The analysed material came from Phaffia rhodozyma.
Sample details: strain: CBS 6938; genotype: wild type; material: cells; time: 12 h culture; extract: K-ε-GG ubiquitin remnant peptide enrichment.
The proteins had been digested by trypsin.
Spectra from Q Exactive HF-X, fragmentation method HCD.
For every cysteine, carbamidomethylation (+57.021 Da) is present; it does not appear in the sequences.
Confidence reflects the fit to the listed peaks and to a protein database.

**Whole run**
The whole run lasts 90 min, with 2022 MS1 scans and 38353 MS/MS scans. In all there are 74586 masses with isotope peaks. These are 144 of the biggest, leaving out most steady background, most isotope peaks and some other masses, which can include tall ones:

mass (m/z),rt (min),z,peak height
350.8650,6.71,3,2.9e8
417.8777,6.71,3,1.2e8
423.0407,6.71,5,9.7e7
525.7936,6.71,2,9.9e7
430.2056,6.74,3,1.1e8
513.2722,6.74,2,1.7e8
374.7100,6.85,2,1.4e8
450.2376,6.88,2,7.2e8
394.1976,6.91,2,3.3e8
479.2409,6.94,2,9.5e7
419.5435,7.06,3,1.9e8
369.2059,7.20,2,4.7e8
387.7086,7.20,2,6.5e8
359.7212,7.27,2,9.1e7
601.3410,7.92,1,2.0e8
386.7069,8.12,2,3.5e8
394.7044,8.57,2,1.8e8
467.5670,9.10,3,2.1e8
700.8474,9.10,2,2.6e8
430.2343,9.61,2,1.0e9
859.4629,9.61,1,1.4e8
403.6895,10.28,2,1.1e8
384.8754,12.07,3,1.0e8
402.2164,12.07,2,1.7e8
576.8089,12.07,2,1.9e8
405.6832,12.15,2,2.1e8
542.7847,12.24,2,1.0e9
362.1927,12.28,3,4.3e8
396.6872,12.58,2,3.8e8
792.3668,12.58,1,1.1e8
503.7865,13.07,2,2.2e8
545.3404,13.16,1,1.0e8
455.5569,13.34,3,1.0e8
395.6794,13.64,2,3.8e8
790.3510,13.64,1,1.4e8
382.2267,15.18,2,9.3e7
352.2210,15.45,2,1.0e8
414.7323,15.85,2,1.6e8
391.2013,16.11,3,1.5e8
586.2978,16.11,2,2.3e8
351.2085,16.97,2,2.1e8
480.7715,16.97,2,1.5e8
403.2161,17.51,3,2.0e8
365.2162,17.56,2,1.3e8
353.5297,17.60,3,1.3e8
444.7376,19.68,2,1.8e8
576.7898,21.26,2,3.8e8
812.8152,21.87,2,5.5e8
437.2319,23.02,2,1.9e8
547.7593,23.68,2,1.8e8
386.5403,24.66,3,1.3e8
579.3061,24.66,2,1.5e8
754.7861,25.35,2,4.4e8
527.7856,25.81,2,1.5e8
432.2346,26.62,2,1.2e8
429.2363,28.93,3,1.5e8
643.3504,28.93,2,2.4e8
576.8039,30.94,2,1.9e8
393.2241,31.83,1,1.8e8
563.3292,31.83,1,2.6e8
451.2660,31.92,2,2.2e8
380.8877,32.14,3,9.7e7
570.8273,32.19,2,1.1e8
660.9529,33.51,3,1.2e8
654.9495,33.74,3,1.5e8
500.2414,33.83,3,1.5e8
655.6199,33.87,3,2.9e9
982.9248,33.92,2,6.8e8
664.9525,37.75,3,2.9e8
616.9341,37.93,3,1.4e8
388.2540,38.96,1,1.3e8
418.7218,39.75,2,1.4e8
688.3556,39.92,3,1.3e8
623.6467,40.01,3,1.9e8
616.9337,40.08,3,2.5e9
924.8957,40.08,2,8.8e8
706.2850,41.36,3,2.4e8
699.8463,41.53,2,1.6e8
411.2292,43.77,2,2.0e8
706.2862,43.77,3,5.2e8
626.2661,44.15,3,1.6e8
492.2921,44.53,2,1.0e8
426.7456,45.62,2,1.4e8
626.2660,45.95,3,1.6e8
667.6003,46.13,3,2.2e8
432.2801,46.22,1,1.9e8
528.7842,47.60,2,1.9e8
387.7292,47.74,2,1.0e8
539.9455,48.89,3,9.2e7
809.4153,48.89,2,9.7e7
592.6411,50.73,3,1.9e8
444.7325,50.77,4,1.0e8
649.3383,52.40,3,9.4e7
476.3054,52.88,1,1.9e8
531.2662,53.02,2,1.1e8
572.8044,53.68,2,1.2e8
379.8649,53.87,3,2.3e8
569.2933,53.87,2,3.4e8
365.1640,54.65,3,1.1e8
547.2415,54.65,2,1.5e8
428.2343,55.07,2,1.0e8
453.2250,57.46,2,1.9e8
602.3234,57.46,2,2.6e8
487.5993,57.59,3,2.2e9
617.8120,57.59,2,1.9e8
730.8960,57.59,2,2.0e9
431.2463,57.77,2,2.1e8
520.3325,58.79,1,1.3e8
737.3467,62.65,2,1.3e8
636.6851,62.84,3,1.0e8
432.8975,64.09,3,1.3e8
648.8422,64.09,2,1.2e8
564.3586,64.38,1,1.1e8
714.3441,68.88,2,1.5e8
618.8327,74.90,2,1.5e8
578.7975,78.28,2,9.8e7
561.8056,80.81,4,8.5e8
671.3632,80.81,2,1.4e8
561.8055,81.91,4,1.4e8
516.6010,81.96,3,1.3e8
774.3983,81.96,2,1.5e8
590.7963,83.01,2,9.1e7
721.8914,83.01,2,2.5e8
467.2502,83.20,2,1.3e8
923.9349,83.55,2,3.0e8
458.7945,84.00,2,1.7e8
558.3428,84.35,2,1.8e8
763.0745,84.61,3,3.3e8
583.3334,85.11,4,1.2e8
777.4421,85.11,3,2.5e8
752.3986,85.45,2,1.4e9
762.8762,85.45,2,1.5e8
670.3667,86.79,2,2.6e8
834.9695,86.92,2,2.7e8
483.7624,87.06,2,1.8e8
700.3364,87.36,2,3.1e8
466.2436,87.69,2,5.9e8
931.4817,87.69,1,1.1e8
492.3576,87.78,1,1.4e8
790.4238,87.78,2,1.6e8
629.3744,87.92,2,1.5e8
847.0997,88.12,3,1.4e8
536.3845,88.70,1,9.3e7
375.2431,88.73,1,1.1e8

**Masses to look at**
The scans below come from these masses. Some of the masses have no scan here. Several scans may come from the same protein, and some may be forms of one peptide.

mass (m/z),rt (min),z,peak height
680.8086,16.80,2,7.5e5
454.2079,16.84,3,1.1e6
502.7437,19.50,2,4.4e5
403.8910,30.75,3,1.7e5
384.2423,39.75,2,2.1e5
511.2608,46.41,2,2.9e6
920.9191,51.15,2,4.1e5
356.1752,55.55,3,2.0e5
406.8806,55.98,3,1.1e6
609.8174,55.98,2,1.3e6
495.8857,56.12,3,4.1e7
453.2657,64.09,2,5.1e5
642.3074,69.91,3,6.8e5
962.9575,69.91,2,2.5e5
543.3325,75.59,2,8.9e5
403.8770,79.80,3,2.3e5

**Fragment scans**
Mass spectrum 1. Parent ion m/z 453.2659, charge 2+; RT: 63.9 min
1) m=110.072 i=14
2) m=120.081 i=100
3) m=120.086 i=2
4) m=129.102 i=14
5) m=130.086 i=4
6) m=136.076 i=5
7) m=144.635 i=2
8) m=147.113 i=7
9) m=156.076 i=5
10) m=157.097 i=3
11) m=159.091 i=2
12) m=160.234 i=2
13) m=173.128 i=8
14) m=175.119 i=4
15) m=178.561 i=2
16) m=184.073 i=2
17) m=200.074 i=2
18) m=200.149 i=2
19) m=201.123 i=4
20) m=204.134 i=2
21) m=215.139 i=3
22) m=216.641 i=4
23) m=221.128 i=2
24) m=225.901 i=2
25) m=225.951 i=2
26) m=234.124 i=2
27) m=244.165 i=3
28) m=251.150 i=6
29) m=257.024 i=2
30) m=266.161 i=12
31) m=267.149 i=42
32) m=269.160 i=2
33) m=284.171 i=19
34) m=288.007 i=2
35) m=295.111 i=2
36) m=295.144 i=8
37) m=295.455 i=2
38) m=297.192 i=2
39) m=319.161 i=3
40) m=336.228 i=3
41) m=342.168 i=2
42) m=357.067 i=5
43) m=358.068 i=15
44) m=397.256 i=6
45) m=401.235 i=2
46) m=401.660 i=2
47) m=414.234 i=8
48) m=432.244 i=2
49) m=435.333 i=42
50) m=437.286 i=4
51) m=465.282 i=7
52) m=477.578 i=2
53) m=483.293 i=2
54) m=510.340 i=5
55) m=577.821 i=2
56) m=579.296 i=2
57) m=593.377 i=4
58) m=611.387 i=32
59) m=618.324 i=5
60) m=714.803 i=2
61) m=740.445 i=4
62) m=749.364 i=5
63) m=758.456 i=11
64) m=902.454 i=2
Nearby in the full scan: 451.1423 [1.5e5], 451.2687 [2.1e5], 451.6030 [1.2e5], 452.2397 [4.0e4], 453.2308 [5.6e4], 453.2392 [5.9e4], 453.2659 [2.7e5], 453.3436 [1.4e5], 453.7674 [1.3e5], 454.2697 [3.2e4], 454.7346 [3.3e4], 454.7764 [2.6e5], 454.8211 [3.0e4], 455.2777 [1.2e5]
ID: FFTLLHK
Estimated confidence: 99%
Matched peaks: imm(F) = 120.08 | a2+ = 267.15 | y5+ = 611.39 | y2+ = 284.17 | y1-H2O+ = 129.10 | imm(H) = 110.07 | y2-H2O+ = 266.16 | y6+ = 758.46 | b2+ = 295.14 | int(TLLH) = 465.28 | y1+ = 147.11 | y3+ = 397.26 | int(LH) = 251.15 | y4+ = 510.34 | y6-H2O+ = 740.45 | y5-H2O+ = 593.38 | y1-NH3+ = 130.09 | int(TL) = 215.14 | y5-H2O++ = 297.19

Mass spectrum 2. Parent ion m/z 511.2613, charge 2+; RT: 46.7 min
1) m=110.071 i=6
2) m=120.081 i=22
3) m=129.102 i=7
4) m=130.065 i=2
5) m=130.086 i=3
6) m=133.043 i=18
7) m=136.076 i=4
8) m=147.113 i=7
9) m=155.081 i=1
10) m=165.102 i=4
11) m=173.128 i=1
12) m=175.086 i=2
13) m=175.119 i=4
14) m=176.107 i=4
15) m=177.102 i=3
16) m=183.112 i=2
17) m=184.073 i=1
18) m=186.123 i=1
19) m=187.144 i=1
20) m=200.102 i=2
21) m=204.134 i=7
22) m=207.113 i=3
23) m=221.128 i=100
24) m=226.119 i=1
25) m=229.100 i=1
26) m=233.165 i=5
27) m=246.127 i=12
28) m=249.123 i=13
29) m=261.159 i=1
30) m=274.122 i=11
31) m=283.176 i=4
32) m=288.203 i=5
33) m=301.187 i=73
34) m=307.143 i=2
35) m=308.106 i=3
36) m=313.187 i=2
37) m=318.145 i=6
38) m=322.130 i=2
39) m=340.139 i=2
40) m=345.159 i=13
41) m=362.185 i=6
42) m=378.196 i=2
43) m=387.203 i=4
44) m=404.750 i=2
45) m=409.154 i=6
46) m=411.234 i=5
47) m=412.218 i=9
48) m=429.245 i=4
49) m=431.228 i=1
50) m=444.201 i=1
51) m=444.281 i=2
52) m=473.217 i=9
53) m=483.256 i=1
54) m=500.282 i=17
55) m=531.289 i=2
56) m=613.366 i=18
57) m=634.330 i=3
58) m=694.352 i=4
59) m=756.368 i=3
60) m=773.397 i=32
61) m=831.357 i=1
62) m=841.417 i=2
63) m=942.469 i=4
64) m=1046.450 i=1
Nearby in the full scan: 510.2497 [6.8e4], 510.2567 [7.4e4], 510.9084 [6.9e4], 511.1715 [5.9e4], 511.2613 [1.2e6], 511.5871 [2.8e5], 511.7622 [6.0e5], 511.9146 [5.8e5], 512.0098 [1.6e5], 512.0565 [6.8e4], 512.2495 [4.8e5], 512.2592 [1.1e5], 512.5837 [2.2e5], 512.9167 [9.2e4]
ID: TFCLAQPGK
Estimated confidence: 99%
Matched peaks: a2+ = 221.13 | y3+ = 301.19 | y7+ = 773.40 | imm(F) = 120.08 | imm(C(cam)) = 133.04 | y6+ = 613.37 | y5+ = 500.28 | b2+ = 249.12 | int(CLA) = 345.16 | int(CL-CO) = 246.13 | int(CL) = 274.12 | y4-NH3+ = 412.22 | int(CLAQ) = 473.22 | y1-H2O+ = 129.10 | y2+ = 204.13 | y1+ = 147.11 | b3+ = 409.15 | y4-H2O+ = 411.23 | y3-H2O+ = 283.18 | y4+ = 429.25 | y7++ = 387.20 | int(FC) = 308.11 | y7-NH3+ = 756.37 | y1-NH3+ = 130.09 | int(LAQ) = 313.19 | int(AQ) = 200.10 | int(QP) = 226.12 | int(PG) = 155.08 | y2-H2O+ = 186.12 | y5-NH3+ = 483.26

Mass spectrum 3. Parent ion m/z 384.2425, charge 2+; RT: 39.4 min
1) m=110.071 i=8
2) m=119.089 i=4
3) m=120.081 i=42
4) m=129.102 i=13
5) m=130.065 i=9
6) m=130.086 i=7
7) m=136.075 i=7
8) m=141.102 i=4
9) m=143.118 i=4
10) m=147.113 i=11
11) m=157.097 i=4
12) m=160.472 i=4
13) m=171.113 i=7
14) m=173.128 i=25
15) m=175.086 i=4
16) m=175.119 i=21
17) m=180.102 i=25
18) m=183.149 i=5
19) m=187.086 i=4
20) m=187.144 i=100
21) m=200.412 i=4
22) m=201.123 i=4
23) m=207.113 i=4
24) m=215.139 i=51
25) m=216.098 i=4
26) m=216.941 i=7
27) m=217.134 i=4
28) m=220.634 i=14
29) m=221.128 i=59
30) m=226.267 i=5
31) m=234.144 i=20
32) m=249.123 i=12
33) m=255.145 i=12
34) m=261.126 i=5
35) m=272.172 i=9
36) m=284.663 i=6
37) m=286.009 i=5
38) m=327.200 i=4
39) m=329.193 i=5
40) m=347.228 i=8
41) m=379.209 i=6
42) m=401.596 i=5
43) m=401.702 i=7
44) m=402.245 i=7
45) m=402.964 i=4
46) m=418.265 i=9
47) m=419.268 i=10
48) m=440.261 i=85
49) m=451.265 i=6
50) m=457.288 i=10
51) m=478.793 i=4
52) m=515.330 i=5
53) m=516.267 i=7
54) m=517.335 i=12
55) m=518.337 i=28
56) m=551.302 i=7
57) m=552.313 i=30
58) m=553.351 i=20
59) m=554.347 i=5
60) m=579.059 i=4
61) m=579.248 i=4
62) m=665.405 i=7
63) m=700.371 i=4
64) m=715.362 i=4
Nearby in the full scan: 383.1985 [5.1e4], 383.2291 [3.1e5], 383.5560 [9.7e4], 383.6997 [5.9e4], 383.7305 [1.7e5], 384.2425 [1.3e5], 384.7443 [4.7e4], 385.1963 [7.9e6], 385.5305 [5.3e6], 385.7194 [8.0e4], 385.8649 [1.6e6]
ID: no confident match

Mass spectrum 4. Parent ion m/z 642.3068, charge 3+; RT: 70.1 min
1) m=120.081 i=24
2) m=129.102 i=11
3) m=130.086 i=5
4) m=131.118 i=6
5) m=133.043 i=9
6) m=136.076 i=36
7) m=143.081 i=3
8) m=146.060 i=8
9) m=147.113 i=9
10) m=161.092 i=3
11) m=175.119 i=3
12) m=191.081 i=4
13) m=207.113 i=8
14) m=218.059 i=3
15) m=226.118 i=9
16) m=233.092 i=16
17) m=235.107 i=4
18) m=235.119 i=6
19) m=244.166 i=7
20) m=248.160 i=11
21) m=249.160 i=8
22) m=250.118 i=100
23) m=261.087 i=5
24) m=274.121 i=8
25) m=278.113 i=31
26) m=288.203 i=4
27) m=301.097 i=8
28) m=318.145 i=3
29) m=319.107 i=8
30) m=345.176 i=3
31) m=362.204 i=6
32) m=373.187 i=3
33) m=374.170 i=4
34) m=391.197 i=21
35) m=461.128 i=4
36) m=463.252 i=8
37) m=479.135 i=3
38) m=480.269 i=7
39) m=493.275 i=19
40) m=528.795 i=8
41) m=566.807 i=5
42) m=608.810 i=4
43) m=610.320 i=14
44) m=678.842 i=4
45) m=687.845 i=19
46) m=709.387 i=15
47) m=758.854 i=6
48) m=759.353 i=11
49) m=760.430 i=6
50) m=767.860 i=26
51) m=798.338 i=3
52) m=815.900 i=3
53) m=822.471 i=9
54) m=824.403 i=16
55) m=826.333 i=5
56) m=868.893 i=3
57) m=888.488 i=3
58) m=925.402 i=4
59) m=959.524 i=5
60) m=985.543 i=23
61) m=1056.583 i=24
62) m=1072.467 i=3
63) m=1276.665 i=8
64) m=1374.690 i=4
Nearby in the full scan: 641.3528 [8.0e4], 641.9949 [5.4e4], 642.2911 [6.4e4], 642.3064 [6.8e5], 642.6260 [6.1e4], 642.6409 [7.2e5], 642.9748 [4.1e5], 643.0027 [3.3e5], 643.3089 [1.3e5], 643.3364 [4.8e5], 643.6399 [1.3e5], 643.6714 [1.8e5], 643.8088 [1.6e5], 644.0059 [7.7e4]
ID: NYLCGTCPHIVFTNTK
Estimated confidence: 99%
Matched peaks: a2+ = 250.12 | imm(Y) = 136.08 | b2+ = 278.11 | y13++ = 767.86 | imm(F) = 120.08 | y9+ = 1056.58 | b3+ = 391.20 | y12++ = 687.85 | y14++ = 824.40 | y6+ = 709.39 | y5+ = 610.32 | y1-H2O+ = 129.10 | y2+ = 248.16 | y13-NH3++ = 759.35 | y7+ = 822.47 | y1+ = 147.11 | imm(C(cam)) = 133.04 | int(CGT) = 319.11 | y4+ = 463.25 | int(LC) = 274.12 | y9++ = 528.80 | int(CGT-H2O) = 301.10 | y8++ = 480.27 | int(PH) = 235.12 | y3+ = 362.20 | y13-H2O++ = 758.85 | y8+ = 959.52 | y1-NH3+ = 130.09 | b2-NH3+ = 261.09 | b3-NH3+ = 374.17 | y10++ = 608.81 | y12-H2O++ = 678.84 | y12+ = 1374.69 | int(CGTC) = 479.14 | b3-H2O+ = 373.19 | int(CG) = 218.06 | y3-NH3+ = 345.18

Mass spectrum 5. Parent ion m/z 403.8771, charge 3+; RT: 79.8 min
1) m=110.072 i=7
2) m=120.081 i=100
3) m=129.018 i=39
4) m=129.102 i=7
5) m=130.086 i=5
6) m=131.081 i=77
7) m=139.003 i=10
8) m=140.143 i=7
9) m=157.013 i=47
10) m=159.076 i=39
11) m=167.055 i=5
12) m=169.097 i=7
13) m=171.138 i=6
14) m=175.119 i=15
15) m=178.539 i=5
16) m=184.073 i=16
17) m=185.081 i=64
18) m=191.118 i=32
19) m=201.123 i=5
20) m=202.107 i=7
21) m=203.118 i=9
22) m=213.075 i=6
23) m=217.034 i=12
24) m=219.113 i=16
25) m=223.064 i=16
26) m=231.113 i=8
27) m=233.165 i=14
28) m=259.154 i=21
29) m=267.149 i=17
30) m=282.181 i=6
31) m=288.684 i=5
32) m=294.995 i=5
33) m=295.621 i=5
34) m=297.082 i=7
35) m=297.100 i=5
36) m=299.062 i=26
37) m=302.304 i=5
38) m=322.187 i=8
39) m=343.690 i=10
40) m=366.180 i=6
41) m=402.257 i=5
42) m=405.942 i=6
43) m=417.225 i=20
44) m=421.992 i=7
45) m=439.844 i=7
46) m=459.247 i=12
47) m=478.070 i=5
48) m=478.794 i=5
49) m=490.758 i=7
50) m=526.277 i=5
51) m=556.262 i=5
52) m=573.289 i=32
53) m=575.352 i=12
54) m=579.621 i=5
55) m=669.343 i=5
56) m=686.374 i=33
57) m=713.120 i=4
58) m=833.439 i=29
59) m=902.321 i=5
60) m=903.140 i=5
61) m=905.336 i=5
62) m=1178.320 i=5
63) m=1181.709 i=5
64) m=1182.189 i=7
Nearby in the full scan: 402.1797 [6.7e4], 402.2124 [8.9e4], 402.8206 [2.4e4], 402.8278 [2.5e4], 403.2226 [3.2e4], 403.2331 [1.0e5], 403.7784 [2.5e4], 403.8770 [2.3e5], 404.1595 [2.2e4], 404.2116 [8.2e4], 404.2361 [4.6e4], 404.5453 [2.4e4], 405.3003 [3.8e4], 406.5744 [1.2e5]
ID: SAAFFLNHFR
Estimated confidence: 99%
Matched peaks: imm(F) = 120.08 | a2+ = 131.08 | b2+ = 159.08 | y5+ = 686.37 | y4+ = 573.29 | int(AF-CO) = 191.12 | y6+ = 833.44 | y6++ = 417.23 | int(AF) = 219.11 | y1+ = 175.12 | y3+ = 459.25 | y5++ = 343.69 | y2+ = 322.19 | y7++ = 490.76 | imm(H) = 110.07 | int(AFF) = 366.18 | y5-NH3+ = 669.34 | y4-NH3+ = 556.26 | y8++ = 526.28

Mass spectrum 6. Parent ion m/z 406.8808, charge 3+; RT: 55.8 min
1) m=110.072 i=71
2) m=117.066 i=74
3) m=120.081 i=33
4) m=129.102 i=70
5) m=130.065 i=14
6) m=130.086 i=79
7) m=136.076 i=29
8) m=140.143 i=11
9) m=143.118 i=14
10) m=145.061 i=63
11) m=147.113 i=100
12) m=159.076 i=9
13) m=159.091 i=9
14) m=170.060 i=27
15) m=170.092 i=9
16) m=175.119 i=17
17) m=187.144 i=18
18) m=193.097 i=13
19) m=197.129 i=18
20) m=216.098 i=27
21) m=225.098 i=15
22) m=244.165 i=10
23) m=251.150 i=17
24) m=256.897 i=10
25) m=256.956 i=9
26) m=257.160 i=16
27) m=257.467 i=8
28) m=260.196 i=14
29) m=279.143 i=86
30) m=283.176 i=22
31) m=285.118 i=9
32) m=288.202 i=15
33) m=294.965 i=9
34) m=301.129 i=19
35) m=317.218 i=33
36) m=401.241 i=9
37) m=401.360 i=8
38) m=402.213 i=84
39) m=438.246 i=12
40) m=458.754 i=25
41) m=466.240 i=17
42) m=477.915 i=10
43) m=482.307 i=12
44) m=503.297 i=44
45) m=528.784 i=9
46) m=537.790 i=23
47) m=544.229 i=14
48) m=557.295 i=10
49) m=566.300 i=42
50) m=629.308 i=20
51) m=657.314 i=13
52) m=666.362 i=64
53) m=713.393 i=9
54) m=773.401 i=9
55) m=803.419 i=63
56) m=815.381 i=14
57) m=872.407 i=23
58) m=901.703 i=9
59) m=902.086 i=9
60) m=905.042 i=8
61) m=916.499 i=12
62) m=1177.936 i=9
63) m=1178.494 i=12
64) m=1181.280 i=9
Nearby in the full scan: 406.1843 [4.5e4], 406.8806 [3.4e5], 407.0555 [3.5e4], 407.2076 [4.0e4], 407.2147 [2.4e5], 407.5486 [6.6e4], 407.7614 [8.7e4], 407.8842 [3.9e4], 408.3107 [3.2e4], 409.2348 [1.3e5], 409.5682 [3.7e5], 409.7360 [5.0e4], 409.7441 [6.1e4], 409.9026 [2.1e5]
ID: SGGTIHYWGIK
Estimated confidence: 99%
Matched peaks: y1+ = 147.11 | y6++ = 402.21 | y1-NH3+ = 130.09 | a2+ = 117.07 | imm(H) = 110.07 | y1-H2O+ = 129.10 | y5+ = 666.36 | b2+ = 145.06 | y6+ = 803.42 | y4+ = 503.30 | y10++ = 566.30 | y3+ = 317.22 | imm(Y) = 136.08 | int(GGT) = 216.10 | y7++ = 458.75 | y9++ = 537.79 | int(HY) = 301.13 | int(IH) = 251.15 | int(HYWG) = 544.23 | y2+ = 260.20 | y7+ = 916.50 | y10-H2O++ = 557.30 | b4-H2O+ = 285.12 | int(GT) = 159.08 | y9-H2O++ = 528.78 | imm(W) = 159.09

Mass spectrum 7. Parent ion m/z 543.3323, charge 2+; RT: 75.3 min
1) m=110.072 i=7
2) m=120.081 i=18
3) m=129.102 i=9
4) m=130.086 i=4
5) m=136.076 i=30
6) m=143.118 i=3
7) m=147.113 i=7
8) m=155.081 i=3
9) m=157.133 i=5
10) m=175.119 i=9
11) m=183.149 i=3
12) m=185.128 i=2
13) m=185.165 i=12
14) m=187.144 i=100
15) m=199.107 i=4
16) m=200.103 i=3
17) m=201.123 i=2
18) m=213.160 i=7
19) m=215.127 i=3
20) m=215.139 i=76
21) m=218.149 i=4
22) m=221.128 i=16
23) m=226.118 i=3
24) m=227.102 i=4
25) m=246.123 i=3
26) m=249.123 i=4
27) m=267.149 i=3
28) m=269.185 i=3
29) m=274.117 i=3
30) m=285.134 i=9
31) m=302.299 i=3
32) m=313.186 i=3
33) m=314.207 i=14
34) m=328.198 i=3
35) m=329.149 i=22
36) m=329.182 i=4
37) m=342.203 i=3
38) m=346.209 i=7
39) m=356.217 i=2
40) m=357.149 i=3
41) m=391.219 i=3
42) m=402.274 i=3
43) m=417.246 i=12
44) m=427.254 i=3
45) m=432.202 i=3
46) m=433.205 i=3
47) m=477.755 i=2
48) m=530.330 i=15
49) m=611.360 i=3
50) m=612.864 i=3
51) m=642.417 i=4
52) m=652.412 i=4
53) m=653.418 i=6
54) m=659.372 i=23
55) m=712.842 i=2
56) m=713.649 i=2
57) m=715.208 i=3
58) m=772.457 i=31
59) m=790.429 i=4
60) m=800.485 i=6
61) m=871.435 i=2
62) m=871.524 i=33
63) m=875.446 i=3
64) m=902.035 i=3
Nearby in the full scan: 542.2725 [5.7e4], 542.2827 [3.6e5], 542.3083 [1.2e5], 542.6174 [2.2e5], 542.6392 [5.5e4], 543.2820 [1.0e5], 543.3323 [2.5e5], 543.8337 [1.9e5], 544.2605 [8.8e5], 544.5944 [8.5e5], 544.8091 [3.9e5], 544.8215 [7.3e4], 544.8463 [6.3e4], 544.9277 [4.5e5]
ID: TLVLELAQAK
Estimated confidence: 99%
Matched peaks: a2+ = 187.14 | b2+ = 215.14 | y8+ = 871.52 | y7+ = 772.46 | y6+ = 659.37 | y5+ = 530.33 | b3+ = 314.21 | y4+ = 417.25 | int(LV-CO) = 185.17 | y1-H2O+ = 129.10 | y1+ = 147.11 | y3+ = 346.21 | int(LV) = 213.16 | int(LA-CO) = 157.13 | y2+ = 218.15 | y3-NH3+ = 329.18 | y1-NH3+ = 130.09 | int(AQ) = 200.10 | int(VLE) = 342.20 | y3-H2O+ = 328.20 | int(LAQ) = 313.19 | int(LELA) = 427.25 | y2-NH3+ = 201.12 | int(LEL) = 356.22 | int(LA) = 185.13

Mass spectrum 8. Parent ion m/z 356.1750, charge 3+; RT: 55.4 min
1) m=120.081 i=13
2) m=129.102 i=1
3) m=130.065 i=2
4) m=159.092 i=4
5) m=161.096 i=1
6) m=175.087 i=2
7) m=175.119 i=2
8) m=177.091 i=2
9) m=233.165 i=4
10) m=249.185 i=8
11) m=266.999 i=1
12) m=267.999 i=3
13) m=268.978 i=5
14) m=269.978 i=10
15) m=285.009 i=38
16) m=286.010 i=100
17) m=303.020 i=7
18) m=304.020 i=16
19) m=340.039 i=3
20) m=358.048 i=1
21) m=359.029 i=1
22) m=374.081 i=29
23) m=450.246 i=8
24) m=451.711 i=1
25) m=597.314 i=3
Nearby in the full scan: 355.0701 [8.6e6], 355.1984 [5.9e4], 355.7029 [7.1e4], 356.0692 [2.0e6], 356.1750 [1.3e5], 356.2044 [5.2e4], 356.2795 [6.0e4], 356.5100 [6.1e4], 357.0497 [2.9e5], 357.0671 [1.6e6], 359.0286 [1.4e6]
ID: FWNFHTSK
Estimated confidence: 60%
Other candidates: something unlisted (prob. 40%)
Matched peaks: imm(F) = 120.08 | y3-H2O++ = 159.09 | y1-H2O+ = 129.10 | y7-NH3++ = 451.71

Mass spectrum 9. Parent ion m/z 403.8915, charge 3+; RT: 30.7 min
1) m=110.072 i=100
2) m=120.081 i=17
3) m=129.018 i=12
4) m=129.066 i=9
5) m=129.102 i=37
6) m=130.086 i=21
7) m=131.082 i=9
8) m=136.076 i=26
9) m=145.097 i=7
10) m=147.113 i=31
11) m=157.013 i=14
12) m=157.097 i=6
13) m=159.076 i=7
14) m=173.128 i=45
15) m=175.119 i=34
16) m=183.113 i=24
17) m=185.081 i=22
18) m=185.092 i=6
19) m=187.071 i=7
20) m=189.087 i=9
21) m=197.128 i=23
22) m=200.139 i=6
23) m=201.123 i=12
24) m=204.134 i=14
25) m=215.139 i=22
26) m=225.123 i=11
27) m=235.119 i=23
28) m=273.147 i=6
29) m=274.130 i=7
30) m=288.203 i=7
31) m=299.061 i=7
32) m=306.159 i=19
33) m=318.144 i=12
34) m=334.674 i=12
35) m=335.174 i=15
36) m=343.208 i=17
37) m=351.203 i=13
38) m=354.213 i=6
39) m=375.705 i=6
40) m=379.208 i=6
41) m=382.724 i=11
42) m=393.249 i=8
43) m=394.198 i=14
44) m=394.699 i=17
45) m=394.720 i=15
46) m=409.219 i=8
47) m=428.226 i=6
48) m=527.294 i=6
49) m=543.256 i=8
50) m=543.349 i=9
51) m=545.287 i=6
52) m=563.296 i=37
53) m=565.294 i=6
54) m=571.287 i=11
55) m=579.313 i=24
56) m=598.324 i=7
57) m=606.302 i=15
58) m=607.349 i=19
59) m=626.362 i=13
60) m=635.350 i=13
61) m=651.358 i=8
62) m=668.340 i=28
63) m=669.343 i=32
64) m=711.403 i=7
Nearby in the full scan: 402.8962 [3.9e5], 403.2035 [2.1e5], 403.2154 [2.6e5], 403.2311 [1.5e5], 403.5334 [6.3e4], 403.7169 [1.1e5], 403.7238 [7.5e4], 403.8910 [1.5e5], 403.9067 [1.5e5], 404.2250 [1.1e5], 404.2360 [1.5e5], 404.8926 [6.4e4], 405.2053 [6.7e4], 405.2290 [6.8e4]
ID: GASPSVLAVSHGK
Estimated confidence: 99%
Matched peaks: imm(H) = 110.07 | y1-H2O+ = 129.10 | y1+ = 147.11 | y1-NH3+ = 130.09 | y2+ = 204.13 | b2+ = 129.07 | y4+ = 428.23 | y5+ = 527.29

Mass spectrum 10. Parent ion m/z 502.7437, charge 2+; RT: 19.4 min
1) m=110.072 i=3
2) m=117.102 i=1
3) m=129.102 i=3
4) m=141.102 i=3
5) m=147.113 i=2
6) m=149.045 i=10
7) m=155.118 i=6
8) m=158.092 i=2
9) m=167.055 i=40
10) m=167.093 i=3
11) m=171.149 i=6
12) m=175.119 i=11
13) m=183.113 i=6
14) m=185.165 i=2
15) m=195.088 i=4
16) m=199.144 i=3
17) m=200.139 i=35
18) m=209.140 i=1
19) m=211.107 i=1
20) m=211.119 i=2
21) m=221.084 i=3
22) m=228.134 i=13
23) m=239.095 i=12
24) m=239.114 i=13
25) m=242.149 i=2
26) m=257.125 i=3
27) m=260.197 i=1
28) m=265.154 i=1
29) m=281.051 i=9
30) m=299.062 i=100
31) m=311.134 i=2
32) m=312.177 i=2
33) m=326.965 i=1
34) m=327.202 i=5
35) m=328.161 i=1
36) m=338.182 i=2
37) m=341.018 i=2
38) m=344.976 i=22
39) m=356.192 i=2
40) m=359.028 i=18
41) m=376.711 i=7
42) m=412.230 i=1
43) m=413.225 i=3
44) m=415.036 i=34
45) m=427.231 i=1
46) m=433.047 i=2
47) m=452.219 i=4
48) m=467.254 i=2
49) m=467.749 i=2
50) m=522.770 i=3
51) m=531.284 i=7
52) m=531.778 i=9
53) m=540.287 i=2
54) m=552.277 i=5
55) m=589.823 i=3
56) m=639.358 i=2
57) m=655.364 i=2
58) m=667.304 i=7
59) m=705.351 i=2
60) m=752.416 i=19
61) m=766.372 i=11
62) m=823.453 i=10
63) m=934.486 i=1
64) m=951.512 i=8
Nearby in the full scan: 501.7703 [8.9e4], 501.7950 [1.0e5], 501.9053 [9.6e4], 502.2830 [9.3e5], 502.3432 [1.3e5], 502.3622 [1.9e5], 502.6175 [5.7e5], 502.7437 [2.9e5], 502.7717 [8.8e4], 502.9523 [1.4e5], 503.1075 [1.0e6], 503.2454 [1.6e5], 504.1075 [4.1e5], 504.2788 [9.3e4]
ID: THVDVYDR
Estimated confidence: 90%
Matched peaks: b2+ = 239.11 | y6+ = 766.37 | y1+ = 175.12 | y5+ = 667.30 | b5+ = 552.28 | y7++ = 452.22 | imm(H) = 110.07 | b3+ = 338.18 | a2+ = 211.12 | y1-NH3+ = 158.09

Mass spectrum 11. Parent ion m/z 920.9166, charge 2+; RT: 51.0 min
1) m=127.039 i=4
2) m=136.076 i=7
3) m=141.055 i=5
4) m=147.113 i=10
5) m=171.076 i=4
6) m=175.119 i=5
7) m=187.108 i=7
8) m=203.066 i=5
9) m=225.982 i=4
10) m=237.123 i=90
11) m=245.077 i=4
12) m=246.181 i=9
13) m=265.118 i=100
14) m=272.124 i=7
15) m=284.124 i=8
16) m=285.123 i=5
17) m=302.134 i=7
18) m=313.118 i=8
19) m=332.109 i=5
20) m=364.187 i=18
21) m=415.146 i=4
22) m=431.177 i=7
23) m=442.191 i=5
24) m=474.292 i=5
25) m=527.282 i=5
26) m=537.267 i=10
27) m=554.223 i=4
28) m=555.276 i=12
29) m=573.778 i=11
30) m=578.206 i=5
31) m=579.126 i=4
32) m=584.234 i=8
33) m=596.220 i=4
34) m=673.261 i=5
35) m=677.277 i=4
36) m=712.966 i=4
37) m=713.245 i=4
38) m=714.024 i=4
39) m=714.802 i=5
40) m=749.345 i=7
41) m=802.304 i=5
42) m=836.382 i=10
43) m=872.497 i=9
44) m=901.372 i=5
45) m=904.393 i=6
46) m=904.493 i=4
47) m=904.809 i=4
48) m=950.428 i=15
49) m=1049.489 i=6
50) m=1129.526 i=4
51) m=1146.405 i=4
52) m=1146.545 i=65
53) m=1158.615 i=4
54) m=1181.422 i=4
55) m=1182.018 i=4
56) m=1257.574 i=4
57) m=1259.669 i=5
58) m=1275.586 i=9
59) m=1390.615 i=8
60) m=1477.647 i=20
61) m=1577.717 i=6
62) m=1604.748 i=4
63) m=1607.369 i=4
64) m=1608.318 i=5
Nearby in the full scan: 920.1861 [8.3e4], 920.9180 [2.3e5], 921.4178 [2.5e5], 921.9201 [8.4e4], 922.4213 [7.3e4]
ID: TYVSDEPVNSCDEVVK
Estimated confidence: 99%
Matched peaks: b2+ = 265.12 | a2+ = 237.12 | y10+ = 1146.55 | y13+ = 1477.65 | b3+ = 364.19 | y8+ = 950.43 | y10++ = 573.78 | y1+ = 147.11 | y7+ = 836.38 | y11+ = 1275.59 | y2+ = 246.18 | y12+ = 1390.62 | int(VSD-H2O) = 284.12 | imm(Y) = 136.08 | y6+ = 749.35 | int(VSD) = 302.13 | int(VS) = 187.11 | int(VSDE) = 431.18 | y9+ = 1049.49 | int(SDE) = 332.11 | int(SD) = 203.07 | y4+ = 474.29 | int(PVNSCD) = 673.26 | y11-H2O+ = 1257.57 | int(DE) = 245.08 | y10-NH3+ = 1129.53 | b6-H2O+ = 677.28

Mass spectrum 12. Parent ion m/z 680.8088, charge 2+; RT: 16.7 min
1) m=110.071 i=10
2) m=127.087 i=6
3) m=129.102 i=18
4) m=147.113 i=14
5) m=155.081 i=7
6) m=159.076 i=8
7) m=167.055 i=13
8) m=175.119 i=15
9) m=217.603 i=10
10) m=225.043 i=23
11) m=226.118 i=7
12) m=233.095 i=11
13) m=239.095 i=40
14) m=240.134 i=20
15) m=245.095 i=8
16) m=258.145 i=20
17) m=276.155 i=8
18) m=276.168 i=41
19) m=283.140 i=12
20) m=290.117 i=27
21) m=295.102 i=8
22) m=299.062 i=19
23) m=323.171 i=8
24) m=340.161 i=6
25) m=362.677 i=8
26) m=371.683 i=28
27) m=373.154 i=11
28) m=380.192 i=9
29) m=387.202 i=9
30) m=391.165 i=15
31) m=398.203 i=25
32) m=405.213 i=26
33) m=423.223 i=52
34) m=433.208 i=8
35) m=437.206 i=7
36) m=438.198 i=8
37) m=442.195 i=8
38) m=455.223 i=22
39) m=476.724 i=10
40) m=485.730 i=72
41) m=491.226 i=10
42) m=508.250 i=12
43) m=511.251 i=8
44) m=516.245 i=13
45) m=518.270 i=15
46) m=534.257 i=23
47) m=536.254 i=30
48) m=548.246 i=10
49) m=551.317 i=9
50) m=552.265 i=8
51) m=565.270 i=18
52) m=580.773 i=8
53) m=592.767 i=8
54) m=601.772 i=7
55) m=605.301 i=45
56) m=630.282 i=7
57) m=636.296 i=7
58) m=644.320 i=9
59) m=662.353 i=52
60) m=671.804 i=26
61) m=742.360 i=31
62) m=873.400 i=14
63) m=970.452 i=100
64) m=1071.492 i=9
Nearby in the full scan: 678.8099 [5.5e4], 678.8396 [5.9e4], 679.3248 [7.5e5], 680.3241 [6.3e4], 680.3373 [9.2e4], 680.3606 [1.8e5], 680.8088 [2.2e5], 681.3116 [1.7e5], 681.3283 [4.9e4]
ID: TGMTPMHSGAAGSR
Estimated confidence: 99%
Matched peaks: y10+ = 970.45 | y10++ = 485.73 | y7+ = 605.30 | y8+ = 742.36 | y11++ = 536.25 | y8++ = 371.68 | b3+ = 290.12 | p-H2O++ = 671.80 | y6+ = 518.27 | y1+ = 175.12 | b4+ = 391.17 | y9+ = 873.40 | b4-H2O+ = 373.15 | int(MT) = 233.10 | imm(H) = 110.07 | y10-H2O++ = 476.72 | y11+ = 1071.49 | b2+ = 159.08 | y8-H2O++ = 362.68 | y12-H2O++ = 592.77 | y9++ = 437.21 | y13++ = 630.28 | y12++ = 601.77

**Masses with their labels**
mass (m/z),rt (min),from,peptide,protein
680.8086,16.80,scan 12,TGMTPMHSGAAGSR,Transcription elongation factor SPT6 (A0A0F7SV41)
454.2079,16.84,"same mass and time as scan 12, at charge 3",TGMTPMHSGAAGSR,Transcription elongation factor SPT6 (A0A0F7SV41)
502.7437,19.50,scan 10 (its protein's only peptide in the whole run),THVDVYDR,Uncharacterized protein (A0A0F7SI29) (rests on one peptide)
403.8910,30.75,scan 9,GASPSVLAVSHGK,Transcription elongation factor SPT6 (A0A0F7SV41)
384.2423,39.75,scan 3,unlabelled,-
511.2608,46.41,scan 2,TFCLAQPGK,Transcription elongation factor SPT6 (A0A0F7SV41)
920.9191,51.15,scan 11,TYVSDEPVNSCDEVVK,Transcription elongation factor SPT6 (A0A0F7SV41)
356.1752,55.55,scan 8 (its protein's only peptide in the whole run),FWNFHTSK (uncertain),"WD40 repeat-containing protein (A0A0F7SQG6), if the peptide is right (rests on one peptide)"
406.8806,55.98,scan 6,SGGTIHYWGIK,Transcription elongation factor SPT6 (A0A0F7SV41)
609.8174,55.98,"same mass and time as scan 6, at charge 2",SGGTIHYWGIK,Transcription elongation factor SPT6 (A0A0F7SV41)
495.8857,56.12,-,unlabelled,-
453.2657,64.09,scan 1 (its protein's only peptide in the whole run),FFTLLHK,EFM6 (rests on one peptide)
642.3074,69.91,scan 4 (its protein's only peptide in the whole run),NYLCGTCPHIVFTNTK,Spliceosome subunit (A0A0F7SLA4) (rests on one peptide)
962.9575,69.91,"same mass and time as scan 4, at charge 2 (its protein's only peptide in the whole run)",NYLCGTCPHIVFTNTK,Spliceosome subunit (A0A0F7SLA4) (rests on one peptide)
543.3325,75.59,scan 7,TLVLELAQAK,Transcription elongation factor SPT6 (A0A0F7SV41)
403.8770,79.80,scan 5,SAAFFLNHFR,Conserved ATP/GTP binding protein (A0A0F7SXH9)

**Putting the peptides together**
- Scans 2, 6, 7, 9, 11 and 12: 6 peptides of Transcription elongation factor SPT6 (A0A0F7SV41, Phaffia rhodozyma). These scans cover residues 776-788, 871-880, 1236-1251, 1439-1447, 1470-1480 and 1545-1558 of its 1729 residues.